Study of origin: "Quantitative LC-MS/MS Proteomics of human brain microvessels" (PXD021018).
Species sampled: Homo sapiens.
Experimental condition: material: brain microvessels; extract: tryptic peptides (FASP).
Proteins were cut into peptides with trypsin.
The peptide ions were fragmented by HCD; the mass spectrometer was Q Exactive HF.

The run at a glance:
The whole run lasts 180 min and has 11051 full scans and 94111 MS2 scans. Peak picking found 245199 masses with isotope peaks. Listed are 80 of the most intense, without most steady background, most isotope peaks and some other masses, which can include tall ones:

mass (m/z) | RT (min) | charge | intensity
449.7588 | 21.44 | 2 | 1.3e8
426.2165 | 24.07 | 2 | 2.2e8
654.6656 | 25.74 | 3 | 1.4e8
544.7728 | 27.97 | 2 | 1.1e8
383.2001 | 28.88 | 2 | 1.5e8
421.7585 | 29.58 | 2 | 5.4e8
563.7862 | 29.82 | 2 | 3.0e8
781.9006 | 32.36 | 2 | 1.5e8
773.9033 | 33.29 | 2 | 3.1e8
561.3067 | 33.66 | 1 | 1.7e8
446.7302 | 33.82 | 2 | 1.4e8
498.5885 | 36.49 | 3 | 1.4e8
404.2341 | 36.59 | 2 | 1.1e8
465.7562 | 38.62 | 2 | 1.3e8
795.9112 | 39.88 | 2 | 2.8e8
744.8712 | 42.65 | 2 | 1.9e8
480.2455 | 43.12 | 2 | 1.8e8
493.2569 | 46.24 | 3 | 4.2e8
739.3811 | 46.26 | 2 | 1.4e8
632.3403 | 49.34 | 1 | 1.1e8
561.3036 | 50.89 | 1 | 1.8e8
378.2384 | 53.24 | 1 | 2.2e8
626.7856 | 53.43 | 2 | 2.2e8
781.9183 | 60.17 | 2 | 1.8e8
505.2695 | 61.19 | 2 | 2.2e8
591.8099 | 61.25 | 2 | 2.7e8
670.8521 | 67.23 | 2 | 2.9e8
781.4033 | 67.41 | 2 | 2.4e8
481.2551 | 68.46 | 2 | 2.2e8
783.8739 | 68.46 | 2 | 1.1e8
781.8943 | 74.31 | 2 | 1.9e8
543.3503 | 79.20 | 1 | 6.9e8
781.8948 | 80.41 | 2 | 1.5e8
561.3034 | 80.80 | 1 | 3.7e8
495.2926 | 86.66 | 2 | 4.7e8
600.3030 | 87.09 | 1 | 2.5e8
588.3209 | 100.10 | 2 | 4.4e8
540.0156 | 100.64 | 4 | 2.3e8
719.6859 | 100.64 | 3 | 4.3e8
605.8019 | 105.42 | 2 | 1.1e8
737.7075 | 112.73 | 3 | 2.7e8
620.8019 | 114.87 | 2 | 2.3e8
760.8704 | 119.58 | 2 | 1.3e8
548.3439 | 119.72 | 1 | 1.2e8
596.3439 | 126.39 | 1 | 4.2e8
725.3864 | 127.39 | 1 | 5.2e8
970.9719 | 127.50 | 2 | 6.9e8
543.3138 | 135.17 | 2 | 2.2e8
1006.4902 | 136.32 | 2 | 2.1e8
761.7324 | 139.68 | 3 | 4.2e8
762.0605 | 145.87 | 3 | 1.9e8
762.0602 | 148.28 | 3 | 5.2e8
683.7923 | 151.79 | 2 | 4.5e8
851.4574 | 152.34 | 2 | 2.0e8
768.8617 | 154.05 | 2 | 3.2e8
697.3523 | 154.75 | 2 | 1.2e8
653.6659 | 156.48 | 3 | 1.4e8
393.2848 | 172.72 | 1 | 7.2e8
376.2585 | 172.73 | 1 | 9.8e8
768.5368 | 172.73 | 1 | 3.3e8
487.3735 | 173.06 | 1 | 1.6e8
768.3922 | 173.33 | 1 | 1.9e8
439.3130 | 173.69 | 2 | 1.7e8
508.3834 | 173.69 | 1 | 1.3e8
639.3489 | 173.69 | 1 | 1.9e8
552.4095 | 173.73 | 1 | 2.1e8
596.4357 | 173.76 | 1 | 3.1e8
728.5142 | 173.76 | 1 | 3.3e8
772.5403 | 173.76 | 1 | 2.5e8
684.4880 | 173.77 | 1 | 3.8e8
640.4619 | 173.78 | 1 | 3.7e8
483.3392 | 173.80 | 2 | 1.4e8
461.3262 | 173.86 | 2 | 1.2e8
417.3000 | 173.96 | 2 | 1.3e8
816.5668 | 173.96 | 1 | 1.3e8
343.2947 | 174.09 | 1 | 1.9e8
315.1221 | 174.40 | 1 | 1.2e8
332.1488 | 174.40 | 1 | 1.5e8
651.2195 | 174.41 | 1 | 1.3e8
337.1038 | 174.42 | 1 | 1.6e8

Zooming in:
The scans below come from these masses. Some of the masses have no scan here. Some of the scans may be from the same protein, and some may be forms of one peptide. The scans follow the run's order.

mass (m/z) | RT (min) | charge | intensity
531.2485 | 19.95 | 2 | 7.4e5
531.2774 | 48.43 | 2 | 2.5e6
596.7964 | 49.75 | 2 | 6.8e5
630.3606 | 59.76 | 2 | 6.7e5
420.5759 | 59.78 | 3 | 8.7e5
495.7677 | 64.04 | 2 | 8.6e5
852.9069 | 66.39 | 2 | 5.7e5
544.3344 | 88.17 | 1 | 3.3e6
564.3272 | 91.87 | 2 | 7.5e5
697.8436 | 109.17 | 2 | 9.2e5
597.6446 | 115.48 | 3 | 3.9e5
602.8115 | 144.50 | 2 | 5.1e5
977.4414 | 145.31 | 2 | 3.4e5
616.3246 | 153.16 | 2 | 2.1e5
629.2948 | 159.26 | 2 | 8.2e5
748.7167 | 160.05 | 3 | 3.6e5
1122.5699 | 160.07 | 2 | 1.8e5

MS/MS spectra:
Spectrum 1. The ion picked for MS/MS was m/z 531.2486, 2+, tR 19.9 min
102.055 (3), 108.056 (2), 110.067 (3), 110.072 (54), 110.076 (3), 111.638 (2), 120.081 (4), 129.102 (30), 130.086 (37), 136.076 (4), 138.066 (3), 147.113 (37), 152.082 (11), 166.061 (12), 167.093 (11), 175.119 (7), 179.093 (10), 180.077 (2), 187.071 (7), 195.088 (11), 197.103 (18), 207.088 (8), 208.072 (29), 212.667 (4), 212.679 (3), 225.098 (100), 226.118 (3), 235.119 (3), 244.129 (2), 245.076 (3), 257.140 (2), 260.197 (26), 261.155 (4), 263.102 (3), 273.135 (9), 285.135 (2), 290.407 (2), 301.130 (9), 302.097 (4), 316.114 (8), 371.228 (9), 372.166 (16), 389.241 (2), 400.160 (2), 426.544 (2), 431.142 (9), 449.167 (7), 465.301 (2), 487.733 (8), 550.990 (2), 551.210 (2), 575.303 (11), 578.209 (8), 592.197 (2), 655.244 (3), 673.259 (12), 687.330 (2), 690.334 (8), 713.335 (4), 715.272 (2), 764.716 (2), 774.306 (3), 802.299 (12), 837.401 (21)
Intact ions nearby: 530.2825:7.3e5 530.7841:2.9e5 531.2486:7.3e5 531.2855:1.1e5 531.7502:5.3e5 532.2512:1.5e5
Putative peptide: SHFDADEIK (confidence 0.99)
Source protein: Calcineurin subunit B type 1 (PPP3R1, P63098)
Assigned peaks:
| m/z | ion |
|---|---|
| 102.06 | imm(E) |
| 110.07 | imm(H) |
| 120.08 | imm(F) |
| 129.10 | y1-H2O |
| 130.09 | y1-NH3 |
| 147.11 | y1 |
| 187.07 | internal-DA |
| 197.10 | a2 |
| 207.09 | b2-H2O |
| 225.10 | b2 |
| 245.08 | internal-DE |
| 257.14 | internal-HF-CO |
| 260.20 | y2 |
| 263.10 | internal-FD |
| 285.14 | internal-HF |
| 302.10 | internal-DAD |
| 316.11 | internal-ADE |
| 371.23 | y3-H2O |
| 372.17 | b3 |
| 389.24 | y3 |
| 400.16 | internal-HFD |
| 431.14 | internal-DADE |
| 449.17 | internal-FDAD |
| 487.73 | y8++ |
| 575.30 | y5 |
| 655.24 | b6-H2O |
| 673.26 | b6 |
| 690.33 | y6 |
| 774.31 | a7 |
| 802.30 | b7 |
| 837.40 | y7 |

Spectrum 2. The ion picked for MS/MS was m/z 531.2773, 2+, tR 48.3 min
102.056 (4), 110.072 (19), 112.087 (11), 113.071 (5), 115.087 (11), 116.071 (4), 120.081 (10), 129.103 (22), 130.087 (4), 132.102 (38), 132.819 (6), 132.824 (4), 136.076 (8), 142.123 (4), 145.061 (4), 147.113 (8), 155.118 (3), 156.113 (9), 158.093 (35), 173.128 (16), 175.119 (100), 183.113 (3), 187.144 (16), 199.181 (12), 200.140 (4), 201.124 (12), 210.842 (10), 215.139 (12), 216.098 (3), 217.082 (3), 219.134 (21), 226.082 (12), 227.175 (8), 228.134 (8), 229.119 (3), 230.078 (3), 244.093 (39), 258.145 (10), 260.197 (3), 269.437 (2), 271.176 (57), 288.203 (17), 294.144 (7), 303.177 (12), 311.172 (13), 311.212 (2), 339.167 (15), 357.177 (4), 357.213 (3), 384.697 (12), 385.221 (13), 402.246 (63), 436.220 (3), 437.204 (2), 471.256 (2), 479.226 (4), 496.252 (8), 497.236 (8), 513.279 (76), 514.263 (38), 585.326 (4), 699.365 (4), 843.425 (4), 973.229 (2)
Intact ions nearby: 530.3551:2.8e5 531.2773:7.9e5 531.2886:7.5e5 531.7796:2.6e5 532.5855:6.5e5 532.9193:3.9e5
Putative peptide: KLDLDNSGSL (confidence 0.80); or another sequence or form (confidence 0.20)
Source protein: Calcineurin subunit B type 1 (PPP3R1, P63098), if the peptide is right
Assigned peaks:
| m/z | ion |
|---|---|
| 132.10 | y1 |
| 201.12 | y2-H2O |
| 219.13 | y2 |
| 258.15 | y3-H2O |
| 357.21 | b3 |
| 384.70 | b7-H2O++ |
| 585.33 | b5 |
| 699.37 | b6 |
| 843.43 | b8 |

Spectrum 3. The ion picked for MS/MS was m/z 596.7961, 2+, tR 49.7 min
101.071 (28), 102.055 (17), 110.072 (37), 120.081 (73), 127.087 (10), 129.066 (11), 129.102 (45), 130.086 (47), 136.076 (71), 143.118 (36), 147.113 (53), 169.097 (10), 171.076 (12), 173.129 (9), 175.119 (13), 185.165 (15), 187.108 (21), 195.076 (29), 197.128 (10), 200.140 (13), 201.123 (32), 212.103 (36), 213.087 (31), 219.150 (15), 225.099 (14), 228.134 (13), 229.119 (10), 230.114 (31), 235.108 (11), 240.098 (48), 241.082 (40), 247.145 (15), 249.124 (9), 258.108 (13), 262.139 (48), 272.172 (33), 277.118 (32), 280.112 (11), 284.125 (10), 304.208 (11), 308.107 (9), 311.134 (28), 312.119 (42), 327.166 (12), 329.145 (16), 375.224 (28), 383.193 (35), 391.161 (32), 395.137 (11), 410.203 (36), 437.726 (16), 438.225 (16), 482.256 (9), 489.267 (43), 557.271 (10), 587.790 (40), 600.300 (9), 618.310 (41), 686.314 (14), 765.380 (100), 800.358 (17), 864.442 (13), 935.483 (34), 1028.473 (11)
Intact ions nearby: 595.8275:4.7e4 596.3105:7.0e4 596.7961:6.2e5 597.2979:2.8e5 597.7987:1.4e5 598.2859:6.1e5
Putative peptide: QEAVFENLDK (confidence 0.99)
Source protein: Sulfide:quinone oxidoreductase, mitochondrial (SQOR, Q9Y6N5)
Assigned peaks:
| m/z | ion |
|---|---|
| 101.07 | a1 |
| 102.06 | imm(E) |
| 120.08 | imm(F) |
| 129.10 | y1-H2O |
| 130.09 | y1-NH3 |
| 147.11 | y1 |
| 200.14 | internal-NL-CO |
| 201.12 | internal-LD-CO |
| 219.15 | internal-VF-CO |
| 228.13 | internal-NL |
| 229.12 | internal-LD |
| 230.11 | a2 |
| 240.10 | b2-H2O |
| 241.08 | b2-NH3 |
| 247.15 | internal-VF |
| 249.12 | internal-FE-CO |
| 258.11 | b2 |
| 262.14 | y2 |
| 277.12 | internal-FE |
| 311.13 | b3-H2O |
| 312.12 | b3-NH3 |
| 329.15 | b3 |
| 375.22 | y3 |
| 383.19 | y6++ |
| 391.16 | internal-FEN |
| 410.20 | b4-H2O |
| 489.27 | y4 |
| 557.27 | b5-H2O |
| 587.79 | p-H2O++ |
| 600.30 | y5-H2O |
| 618.31 | y5 |
| 686.31 | b6-H2O |
| 765.38 | y6 |
| 800.36 | b7-H2O |
| 864.44 | y7 |
| 935.48 | y8 |
| 1028.47 | b9-H2O |

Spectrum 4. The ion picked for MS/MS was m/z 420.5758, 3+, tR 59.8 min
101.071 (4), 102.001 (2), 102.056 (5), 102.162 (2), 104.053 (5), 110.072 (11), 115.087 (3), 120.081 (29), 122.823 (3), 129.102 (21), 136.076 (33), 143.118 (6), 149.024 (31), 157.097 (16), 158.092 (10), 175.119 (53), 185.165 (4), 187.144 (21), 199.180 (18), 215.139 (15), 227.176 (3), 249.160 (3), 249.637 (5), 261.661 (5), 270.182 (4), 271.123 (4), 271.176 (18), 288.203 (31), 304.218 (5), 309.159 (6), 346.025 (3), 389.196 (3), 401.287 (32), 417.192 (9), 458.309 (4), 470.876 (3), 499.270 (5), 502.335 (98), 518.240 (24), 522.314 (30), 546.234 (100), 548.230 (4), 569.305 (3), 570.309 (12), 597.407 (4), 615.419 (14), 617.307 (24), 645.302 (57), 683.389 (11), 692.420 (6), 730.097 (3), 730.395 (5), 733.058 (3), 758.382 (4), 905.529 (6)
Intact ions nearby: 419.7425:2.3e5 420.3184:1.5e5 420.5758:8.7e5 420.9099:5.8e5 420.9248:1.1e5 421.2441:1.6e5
Putative peptide: MREEVITLIR (confidence 0.99)
Source protein: Ras GTPase-activating-like protein IQGAP1 (IQGAP1, P46940)
Assigned peaks:
| m/z | ion |
|---|---|
| 102.06 | imm(E) |
| 104.05 | imm(M) |
| 158.09 | y1-NH3 |
| 175.12 | y1 |
| 187.14 | internal-IT-CO |
| 199.18 | internal-LI-CO |
| 215.14 | internal-IT |
| 227.18 | internal-LI |
| 271.12 | b2-NH3 |
| 271.18 | y2-NH3 |
| 288.20 | y2 |
| 389.20 | a3 |
| 401.29 | y3 |
| 417.19 | b3 |
| 502.34 | y4 |
| 518.24 | a4 |
| 546.23 | b4 |
| 597.41 | y5-H2O |
| 615.42 | y5 |
| 617.31 | a5 |
| 645.30 | b5 |
| 730.40 | a6 |
| 758.38 | b6 |

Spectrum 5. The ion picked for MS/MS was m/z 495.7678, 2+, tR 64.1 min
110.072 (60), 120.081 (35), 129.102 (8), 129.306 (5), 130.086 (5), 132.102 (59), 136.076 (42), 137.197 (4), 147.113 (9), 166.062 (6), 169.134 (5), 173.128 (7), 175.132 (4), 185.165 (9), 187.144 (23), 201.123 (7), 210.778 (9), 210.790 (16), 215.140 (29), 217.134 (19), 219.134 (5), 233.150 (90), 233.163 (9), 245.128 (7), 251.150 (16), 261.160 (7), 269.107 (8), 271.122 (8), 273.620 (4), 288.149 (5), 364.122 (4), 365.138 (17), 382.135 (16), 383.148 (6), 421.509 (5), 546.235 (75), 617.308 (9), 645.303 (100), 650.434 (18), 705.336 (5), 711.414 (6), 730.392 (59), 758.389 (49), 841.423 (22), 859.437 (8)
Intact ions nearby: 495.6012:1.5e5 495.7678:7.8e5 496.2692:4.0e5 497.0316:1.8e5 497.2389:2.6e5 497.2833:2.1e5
Against scan 4, the neutral mass is about 269.18 Da lighter. The peaks in common include that scan's b4, b5 and b6. Shifted by that mass: that scan's y3 to 132.10 (y1 here), y4 to 233.15 (y2 here).
Putative peptide: MREEVITL (confidence 0.99)
Source protein: Ras GTPase-activating-like protein IQGAP1 (IQGAP1, P46940)
Assigned peaks:
| m/z | ion |
|---|---|
| 132.10 | y1 |
| 215.14 | y2-H2O |
| 233.15 | y2 |
| 271.12 | b2-NH3 |
| 273.62 | b4++ |
| 288.15 | b2 |
| 546.24 | b4 |
| 617.31 | a5 |
| 645.30 | b5 |
| 730.39 | a6 |
| 758.39 | b6 |
| 841.42 | b7-H2O |
| 859.44 | b7 |

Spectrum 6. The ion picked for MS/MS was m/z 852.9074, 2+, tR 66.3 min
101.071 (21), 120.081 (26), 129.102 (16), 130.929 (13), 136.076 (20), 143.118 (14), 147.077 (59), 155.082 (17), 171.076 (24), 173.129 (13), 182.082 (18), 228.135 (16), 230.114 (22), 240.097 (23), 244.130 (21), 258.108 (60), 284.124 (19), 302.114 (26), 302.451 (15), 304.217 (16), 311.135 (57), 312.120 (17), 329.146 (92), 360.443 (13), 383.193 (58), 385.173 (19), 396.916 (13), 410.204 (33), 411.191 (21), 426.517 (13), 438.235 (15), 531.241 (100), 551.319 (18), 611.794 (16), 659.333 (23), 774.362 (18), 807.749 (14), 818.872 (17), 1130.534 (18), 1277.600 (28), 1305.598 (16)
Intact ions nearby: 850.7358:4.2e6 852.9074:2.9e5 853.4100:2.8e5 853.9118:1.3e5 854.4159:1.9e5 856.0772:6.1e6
Against scan 3, the neutral mass is about 512.22 Da heavier. Recurring here: that scan's b2 and b3. Shifted by that mass: that scan's y1 to 659.33 (y6 here), y2 to 774.36 (y7 here), y5 to 1130.53 (y10 here), y6 to 1277.60 (y11 here).
Putative peptide: QEAVFENLDKPGETQ (confidence 0.99)
Source protein: Sulfide:quinone oxidoreductase, mitochondrial (SQOR, Q9Y6N5)
Assigned peaks:
| m/z | ion |
|---|---|
| 101.07 | a1 |
| 120.08 | imm(F) |
| 147.08 | y1 |
| 155.08 | internal-PG |
| 228.14 | internal-NL |
| 230.11 | a2 |
| 240.10 | b2-H2O |
| 244.13 | internal-DK |
| 258.11 | b2 |
| 284.12 | internal-PGE |
| 311.14 | b3-H2O |
| 312.12 | b3-NH3 |
| 329.15 | b3 |
| 385.17 | internal-PGET |
| 410.20 | b4-H2O |
| 411.19 | b4-NH3 |
| 531.24 | y5 |
| 659.33 | y6 |
| 774.36 | y7 |
| 1130.53 | y10 |
| 1277.60 | y11 |

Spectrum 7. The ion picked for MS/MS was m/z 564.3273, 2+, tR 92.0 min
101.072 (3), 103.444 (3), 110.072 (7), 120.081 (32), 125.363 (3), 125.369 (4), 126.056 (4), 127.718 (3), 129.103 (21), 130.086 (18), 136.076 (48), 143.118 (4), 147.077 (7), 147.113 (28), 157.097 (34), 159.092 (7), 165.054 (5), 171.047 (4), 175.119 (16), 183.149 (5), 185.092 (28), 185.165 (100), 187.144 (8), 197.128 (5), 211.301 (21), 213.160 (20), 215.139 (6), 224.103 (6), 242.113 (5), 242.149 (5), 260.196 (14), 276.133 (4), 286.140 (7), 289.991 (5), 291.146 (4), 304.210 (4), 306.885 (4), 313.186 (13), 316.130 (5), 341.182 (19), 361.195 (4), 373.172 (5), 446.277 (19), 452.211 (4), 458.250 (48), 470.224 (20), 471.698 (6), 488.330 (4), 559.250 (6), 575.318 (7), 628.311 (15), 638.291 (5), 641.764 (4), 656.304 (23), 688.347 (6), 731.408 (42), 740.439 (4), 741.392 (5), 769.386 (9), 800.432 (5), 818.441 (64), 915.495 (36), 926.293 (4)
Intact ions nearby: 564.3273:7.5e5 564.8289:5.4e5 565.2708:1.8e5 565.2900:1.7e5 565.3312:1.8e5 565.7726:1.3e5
Putative peptide: VIPSGVEWIK (confidence 0.99)
Source protein: Sulfide:quinone oxidoreductase, mitochondrial (SQOR, Q9Y6N5)
Assigned peaks:
| m/z | ion |
|---|---|
| 129.10 | y1-H2O |
| 130.09 | y1-NH3 |
| 147.11 | y1 |
| 157.10 | internal-GV |
| 159.09 | imm(W) |
| 185.09 | internal-PS |
| 185.17 | a2 |
| 213.16 | b2 |
| 224.10 | internal-PSG-H2O |
| 242.11 | internal-PSG |
| 260.20 | y2 |
| 286.14 | internal-GVE |
| 316.13 | internal-EW |
| 341.18 | internal-PSGV |
| 373.17 | internal-SGVE |
| 446.28 | y3 |
| 458.25 | y8++ |
| 470.22 | internal-PSGVE |
| 575.32 | y4 |
| 656.30 | internal-PSGVEW |
| 731.41 | y6 |
| 800.43 | y7-H2O |
| 818.44 | y7 |
| 915.50 | y8 |

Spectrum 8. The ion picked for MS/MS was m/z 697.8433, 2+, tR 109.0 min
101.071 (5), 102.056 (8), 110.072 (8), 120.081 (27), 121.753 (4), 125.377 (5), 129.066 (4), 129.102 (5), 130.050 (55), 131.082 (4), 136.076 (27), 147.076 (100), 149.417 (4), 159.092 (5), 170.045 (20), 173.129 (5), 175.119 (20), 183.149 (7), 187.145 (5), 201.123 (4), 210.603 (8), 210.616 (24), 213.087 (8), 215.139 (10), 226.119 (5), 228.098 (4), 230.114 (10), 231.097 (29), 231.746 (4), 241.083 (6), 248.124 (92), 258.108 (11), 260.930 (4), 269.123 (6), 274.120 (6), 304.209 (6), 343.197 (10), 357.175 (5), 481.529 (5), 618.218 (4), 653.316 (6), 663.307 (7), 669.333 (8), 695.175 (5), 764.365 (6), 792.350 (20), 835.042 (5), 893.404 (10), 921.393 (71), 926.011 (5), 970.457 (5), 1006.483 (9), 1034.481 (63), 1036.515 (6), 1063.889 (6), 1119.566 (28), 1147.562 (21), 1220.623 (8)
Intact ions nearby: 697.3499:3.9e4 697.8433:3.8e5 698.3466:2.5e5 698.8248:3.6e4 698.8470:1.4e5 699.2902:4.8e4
Putative peptide: ERDVYEELLTQ (confidence 0.95)
Source protein: Ras GTPase-activating-like protein IQGAP1 (IQGAP1, P46940)
Assigned peaks:
| m/z | ion |
|---|---|
| 101.07 | imm(Q) |
| 102.06 | a1 |
| 129.07 | y1-H2O |
| 130.05 | y1-NH3 |
| 136.08 | imm(Y) |
| 147.08 | y1 |
| 187.15 | internal-LT-CO |
| 215.14 | internal-LT |
| 230.11 | y2-H2O |
| 231.10 | y2-NH3 |
| 248.12 | y2 |
| 269.12 | b2-NH3 |
| 343.20 | y3-H2O |
| 663.31 | b5 |
| 792.35 | b6 |
| 893.40 | a7 |
| 921.39 | b7 |
| 1006.48 | a8 |
| 1034.48 | b8 |
| 1119.57 | a9 |
| 1147.56 | b9 |

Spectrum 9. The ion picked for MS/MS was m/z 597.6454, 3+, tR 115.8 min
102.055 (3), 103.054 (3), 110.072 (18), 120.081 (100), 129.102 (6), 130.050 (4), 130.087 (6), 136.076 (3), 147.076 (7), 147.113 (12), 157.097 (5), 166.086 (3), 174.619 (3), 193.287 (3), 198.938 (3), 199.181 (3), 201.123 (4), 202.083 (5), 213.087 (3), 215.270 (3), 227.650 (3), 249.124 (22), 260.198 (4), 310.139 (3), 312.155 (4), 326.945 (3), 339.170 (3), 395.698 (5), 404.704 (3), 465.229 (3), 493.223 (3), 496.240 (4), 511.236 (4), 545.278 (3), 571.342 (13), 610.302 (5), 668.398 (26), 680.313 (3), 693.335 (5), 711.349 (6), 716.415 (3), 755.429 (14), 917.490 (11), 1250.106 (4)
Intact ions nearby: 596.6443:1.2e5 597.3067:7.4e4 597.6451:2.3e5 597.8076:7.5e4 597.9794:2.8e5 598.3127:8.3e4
Putative peptide: EMLHVTPPMSPPDVLK (confidence 0.99)
Source protein: Sulfide:quinone oxidoreductase, mitochondrial (SQOR, Q9Y6N5)
Assigned peaks:
| m/z | ion |
|---|---|
| 102.06 | a1 |
| 110.07 | imm(H) |
| 129.10 | y1-H2O |
| 130.09 | y1-NH3 |
| 147.11 | y1 |
| 260.20 | y2 |
| 310.14 | internal-PPD |
| 312.16 | internal-PDV |
| 395.70 | b7-H2O++ |
| 404.70 | b7++ |
| 493.22 | b4-H2O |
| 511.24 | b4 |
| 571.34 | y5 |
| 610.30 | b5 |
| 668.40 | y6 |
| 693.34 | b6-H2O |
| 711.35 | b6 |
| 755.43 | y7 |

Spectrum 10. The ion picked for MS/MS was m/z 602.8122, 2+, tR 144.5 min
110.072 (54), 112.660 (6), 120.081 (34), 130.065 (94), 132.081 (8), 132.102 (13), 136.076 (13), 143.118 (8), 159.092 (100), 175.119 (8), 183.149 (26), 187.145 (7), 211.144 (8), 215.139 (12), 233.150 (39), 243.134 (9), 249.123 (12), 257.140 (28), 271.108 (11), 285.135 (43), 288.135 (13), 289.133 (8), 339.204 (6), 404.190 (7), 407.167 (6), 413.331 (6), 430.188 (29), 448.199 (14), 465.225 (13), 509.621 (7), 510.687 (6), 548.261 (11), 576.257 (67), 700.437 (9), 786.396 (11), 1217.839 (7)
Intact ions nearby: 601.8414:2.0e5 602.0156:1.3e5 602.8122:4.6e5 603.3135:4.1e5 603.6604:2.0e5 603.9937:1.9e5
Putative peptide: HFYQPIWTL (confidence 0.99)
Source protein: Sulfide:quinone oxidoreductase, mitochondrial (SQOR, Q9Y6N5)
Assigned peaks:
| m/z | ion |
|---|---|
| 110.07 | imm(H) |
| 120.08 | imm(F) |
| 132.10 | y1 |
| 136.08 | imm(Y) |
| 159.09 | imm(W) |
| 183.15 | internal-PI-CO |
| 211.14 | internal-PI |
| 215.14 | y2-H2O |
| 233.15 | y2 |
| 257.14 | a2 |
| 285.14 | b2 |
| 288.14 | internal-WT |
| 339.20 | internal-QPI |
| 430.19 | b3-H2O |
| 448.20 | b3 |
| 548.26 | a4 |
| 576.26 | b4 |
| 786.40 | b6 |

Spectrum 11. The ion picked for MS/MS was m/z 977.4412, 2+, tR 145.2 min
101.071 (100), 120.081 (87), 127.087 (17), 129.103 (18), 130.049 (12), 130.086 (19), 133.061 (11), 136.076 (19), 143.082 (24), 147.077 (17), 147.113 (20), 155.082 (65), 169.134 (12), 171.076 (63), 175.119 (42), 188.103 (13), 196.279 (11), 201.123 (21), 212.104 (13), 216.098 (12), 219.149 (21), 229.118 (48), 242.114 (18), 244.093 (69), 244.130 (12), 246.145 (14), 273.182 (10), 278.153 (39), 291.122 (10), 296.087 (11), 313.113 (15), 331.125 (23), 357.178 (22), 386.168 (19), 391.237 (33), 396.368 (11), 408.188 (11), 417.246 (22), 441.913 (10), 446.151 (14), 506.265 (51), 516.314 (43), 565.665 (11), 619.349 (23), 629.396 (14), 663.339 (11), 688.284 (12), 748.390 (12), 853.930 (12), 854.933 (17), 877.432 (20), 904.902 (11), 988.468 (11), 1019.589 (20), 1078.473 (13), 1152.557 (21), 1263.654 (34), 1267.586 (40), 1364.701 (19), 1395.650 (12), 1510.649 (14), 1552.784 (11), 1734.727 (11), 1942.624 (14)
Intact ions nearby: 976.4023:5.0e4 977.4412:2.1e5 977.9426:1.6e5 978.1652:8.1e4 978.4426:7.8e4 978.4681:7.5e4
Putative peptide: LDQSDQDFQEELDLMK (confidence 0.99)
Source protein: Ras GTPase-activating-like protein IQGAP1 (IQGAP1, P46940)
Assigned peaks:
| m/z | ion |
|---|---|
| 101.07 | imm(Q) |
| 120.08 | imm(F) |
| 129.10 | y1-H2O |
| 130.09 | y1-NH3 |
| 147.11 | y1 |
| 201.12 | a2 |
| 229.12 | b2 |
| 278.15 | y2 |
| 313.11 | internal-DQS-H2O |
| 331.13 | internal-DQS |
| 357.18 | b3 |
| 391.24 | y3 |
| 446.15 | internal-DQSD |
| 506.27 | y4 |
| 619.35 | y5 |
| 748.39 | y6 |
| 877.43 | y7 |
| 988.47 | y8-NH3 |
| 1152.56 | y9 |
| 1267.59 | y10 |
| 1395.65 | y11 |

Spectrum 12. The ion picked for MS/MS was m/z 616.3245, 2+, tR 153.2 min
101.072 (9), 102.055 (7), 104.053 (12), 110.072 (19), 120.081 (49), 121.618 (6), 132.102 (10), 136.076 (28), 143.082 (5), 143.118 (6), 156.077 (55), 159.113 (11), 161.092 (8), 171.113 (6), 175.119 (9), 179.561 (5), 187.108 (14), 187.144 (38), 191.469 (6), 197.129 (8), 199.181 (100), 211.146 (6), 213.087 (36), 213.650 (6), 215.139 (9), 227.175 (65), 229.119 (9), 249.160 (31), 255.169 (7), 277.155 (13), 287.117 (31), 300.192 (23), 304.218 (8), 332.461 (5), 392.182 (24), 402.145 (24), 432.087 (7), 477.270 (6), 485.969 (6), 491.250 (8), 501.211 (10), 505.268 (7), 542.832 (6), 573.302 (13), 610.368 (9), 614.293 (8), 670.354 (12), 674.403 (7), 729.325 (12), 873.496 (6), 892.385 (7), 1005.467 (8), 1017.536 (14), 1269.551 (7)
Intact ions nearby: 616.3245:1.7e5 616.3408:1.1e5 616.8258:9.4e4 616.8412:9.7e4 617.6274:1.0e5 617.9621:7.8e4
Putative peptide: LIIYDIVDMH (confidence 0.99)
Source protein: Cohesin subunit SA-1 (STAG1, Q8WVM7)
Assigned peaks:
| m/z | ion |
|---|---|
| 104.05 | imm(M) |
| 110.07 | imm(H) |
| 136.08 | imm(Y) |
| 156.08 | y1 |
| 199.18 | a2 |
| 227.18 | b2 |
| 229.12 | internal-DI |
| 249.16 | internal-IY-CO |
| 277.16 | internal-IY |
| 287.12 | y2 |
| 392.18 | internal-IYD |
| 402.15 | y3 |
| 491.25 | internal-YDIV |
| 501.21 | y4 |
| 505.27 | internal-IIYD |
| 614.29 | y5 |
| 729.33 | y6 |
| 892.39 | y7 |
| 1005.47 | y8 |

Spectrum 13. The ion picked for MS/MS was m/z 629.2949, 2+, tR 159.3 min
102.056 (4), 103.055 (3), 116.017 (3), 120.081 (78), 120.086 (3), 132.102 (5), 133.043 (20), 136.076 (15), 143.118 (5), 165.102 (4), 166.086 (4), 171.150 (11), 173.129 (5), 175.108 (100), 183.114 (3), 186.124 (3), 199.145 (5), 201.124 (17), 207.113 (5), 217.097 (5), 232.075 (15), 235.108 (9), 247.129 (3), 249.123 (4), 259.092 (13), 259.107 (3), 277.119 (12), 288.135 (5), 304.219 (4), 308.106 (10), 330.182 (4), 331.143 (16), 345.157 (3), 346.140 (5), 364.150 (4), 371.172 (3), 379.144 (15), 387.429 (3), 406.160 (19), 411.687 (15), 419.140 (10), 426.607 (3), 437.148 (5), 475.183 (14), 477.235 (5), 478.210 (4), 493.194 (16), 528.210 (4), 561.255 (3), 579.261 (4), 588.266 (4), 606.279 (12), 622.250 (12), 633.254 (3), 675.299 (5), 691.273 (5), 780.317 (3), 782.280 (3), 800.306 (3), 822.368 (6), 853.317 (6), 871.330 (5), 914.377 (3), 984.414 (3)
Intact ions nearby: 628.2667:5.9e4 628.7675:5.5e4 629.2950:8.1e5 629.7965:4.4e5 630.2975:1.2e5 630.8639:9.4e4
Putative peptide: ISFEEFC[Carbamidomethyl]AVVG (confidence 0.99)
Source protein: Calcineurin subunit B type 1 (PPP3R1, P63098)
Assigned peaks:
| m/z | ion |
|---|---|
| 102.06 | imm(E) |
| 120.08 | imm(F) |
| 133.04 | imm(C(cam)) |
| 173.13 | a2 |
| 175.11 | y2 |
| 183.11 | b2-H2O |
| 201.12 | b2 |
| 330.18 | b3-H2O |
| 331.14 | internal-C[Carbamidomethyl]AV |
| 346.14 | internal-SFE-H2O |
| 364.15 | internal-SFE |
| 379.14 | internal-FC[Carbamidomethyl]A |
| 406.16 | internal-FEE |
| 419.14 | internal-EFC[Carbamidomethyl]-H2O |
| 437.15 | internal-EFC[Carbamidomethyl] |
| 477.24 | b4 |
| 478.21 | internal-FC[Carbamidomethyl]AV |
| 493.19 | internal-SFEE |
| 588.27 | b5-H2O |
| 606.28 | b5 |
| 984.41 | b8 |

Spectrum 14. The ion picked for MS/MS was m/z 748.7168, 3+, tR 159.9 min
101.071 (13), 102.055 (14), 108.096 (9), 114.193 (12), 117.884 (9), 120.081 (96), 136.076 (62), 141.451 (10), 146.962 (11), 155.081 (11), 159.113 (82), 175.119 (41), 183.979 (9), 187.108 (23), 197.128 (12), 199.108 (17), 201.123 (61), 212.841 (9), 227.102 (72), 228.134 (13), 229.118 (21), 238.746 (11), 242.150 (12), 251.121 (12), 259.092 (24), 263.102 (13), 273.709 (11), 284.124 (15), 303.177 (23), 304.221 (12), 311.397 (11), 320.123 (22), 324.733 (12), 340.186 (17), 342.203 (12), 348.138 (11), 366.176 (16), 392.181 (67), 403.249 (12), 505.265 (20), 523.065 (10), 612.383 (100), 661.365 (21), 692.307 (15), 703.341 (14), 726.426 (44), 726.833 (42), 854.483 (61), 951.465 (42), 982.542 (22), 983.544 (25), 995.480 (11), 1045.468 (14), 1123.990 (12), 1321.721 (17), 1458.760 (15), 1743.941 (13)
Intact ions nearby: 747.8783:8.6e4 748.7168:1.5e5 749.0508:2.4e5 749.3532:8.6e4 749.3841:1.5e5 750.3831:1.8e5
Putative peptide: SVEEFMSLPELQQNPLVQR (confidence 0.90)
Source protein: Calcineurin subunit B type 1 (PPP3R1, P63098)
Assigned peaks:
| m/z | ion |
|---|---|
| 101.07 | imm(Q) |
| 102.06 | imm(E) |
| 120.08 | imm(F) |
| 159.11 | a2 |
| 175.12 | y1 |
| 187.11 | b2 |
| 303.18 | y2 |
| 340.19 | internal-LPE |
| 612.38 | y5 |
| 661.37 | y11++ |
| 726.43 | y6 |
| 854.48 | y7 |
| 982.54 | y8 |
| 983.54 | y8 iso1 |
| 1321.72 | y11 |

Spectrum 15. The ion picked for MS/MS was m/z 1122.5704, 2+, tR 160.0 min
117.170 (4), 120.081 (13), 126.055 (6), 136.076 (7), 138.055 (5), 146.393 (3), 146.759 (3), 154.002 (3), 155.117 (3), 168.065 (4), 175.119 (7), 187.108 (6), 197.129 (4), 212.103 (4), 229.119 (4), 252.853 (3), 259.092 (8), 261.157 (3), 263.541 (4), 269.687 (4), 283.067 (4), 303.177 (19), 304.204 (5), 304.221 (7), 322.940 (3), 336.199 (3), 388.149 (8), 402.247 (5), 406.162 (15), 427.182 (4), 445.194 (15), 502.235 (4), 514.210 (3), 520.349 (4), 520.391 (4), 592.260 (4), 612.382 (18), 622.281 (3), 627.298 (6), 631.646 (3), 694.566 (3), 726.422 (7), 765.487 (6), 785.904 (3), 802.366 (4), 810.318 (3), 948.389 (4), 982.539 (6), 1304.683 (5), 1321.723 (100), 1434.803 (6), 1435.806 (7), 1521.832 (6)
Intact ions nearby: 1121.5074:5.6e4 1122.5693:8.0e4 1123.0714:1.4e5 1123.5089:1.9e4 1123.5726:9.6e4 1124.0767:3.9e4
The same neutral mass as scan 14, in a different charge state and at about the same time. Recurring here: scan 14's b2, y1, y2, y5, y6, y8 and y11.
Putative peptide: SVEEFMSLPELQQNPLVQR (confidence 0.99)
Source protein: Calcineurin subunit B type 1 (PPP3R1, P63098)
Assigned peaks:
| m/z | ion |
|---|---|
| 120.08 | imm(F) |
| 175.12 | y1 |
| 187.11 | b2 |
| 212.10 | internal-NP |
| 229.12 | internal-VE |
| 259.09 | internal-EE |
| 303.18 | y2 |
| 388.15 | internal-EEF-H2O |
| 402.25 | y3 |
| 406.16 | internal-EEF |
| 427.18 | b4-H2O |
| 445.19 | b4 |
| 592.26 | b5 |
| 612.38 | y5 |
| 726.42 | y6 |
| 982.54 | y8 |
| 1304.68 | y11-NH3 |
| 1321.72 | y11 |
| 1434.80 | y12 |
| 1435.81 | y12 iso1 |
| 1521.83 | y13 |

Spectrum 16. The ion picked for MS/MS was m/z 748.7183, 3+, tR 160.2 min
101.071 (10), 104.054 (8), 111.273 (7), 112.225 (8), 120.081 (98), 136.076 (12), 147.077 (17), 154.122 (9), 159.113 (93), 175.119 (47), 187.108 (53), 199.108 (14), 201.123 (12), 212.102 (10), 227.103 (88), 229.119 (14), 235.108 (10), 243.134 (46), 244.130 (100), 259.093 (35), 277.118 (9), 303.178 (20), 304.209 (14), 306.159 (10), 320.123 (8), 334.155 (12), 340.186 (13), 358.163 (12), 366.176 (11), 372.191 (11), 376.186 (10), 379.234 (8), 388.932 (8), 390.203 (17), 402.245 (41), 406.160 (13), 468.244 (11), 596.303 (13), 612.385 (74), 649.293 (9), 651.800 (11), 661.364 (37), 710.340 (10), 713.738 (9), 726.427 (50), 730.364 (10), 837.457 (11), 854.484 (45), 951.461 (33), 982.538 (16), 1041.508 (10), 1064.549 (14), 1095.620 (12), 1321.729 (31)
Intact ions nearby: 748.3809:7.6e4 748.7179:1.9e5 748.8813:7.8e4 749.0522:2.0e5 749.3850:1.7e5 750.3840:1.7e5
Same precursor as scan 14 and at about the same time. Recurring here: scan 14's y1, y2, y5, y6, y7, y8, y11 and y11++.
Putative peptide: SVEEFMSLPELQQNPLVQR (confidence 0.99)
Source protein: Calcineurin subunit B type 1 (PPP3R1, P63098)
Assigned peaks:
| m/z | ion |
|---|---|
| 101.07 | imm(Q) |
| 104.05 | imm(M) |
| 120.08 | imm(F) |
| 159.11 | a2 |
| 175.12 | y1 |
| 187.11 | b2 |
| 199.11 | internal-PE-CO |
| 201.12 | internal-SL |
| 212.10 | internal-NP |
| 227.10 | internal-PE |
| 229.12 | internal-VE |
| 243.13 | internal-EL |
| 259.09 | internal-EE |
| 277.12 | internal-EF |
| 303.18 | y2 |
| 340.19 | internal-LPE |
| 358.16 | internal-VEE |
| 402.25 | y3 |
| 406.16 | internal-EEF |
| 468.24 | internal-PELQ |
| 596.30 | internal-PELQQ |
| 612.39 | y5 |
| 661.36 | y11++ |
| 726.43 | y6 |
| 837.46 | y7-NH3 |
| 854.48 | y7 |
| 982.54 | y8 |
| 1095.62 | y9 |
| 1321.73 | y11 |

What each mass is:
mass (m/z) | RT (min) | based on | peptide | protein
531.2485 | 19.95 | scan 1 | SHFDADEIK | PPP3R1
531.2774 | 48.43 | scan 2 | KLDLDNSGSL (uncertain) | PPP3R1, if the peptide is right
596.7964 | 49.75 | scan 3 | QEAVFENLDK | SQOR
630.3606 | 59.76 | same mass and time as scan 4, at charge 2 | MREEVITLIR | IQGAP1
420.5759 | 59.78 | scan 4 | MREEVITLIR | IQGAP1
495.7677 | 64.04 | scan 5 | MREEVITL | IQGAP1
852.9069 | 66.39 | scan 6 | QEAVFENLDKPGETQ | SQOR
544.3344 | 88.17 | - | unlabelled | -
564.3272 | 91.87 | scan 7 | VIPSGVEWIK | SQOR
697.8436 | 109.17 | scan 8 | ERDVYEELLTQ | IQGAP1
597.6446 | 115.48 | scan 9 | EMLHVTPPMSPPDVLK | SQOR
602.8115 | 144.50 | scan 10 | HFYQPIWTL | SQOR
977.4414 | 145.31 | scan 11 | LDQSDQDFQEELDLMK | IQGAP1
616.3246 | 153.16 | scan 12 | LIIYDIVDMH | STAG1
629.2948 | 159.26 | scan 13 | ISFEEFC[Carbamidomethyl]AVVG | PPP3R1
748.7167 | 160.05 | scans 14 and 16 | SVEEFMSLPELQQNPLVQR | PPP3R1
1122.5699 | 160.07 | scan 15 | SVEEFMSLPELQQNPLVQR | PPP3R1

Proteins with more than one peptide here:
- Scans 1, 13, 14, 15 and 16: 3 peptides of Calcineurin subunit B type 1 (PPP3R1, P63098). These scans cover residues 13-21, 39-57 and 148-158 of its 170 residues. Scan 2 may belong here too.
- Scans 3, 6, 7, 9 and 10: 5 peptides of Sulfide:quinone oxidoreductase, mitochondrial (SQOR, Q9Y6N5). These scans cover residues 80-88, 106-115, 271-285 and 290-305 of its 450 residues.
- Scans 4, 5, 8 and 11: 4 peptides of Ras GTPase-activating-like protein IQGAP1 (IQGAP1, P46940). These scans cover residues 283-293 and 876-901 of its 1657 residues.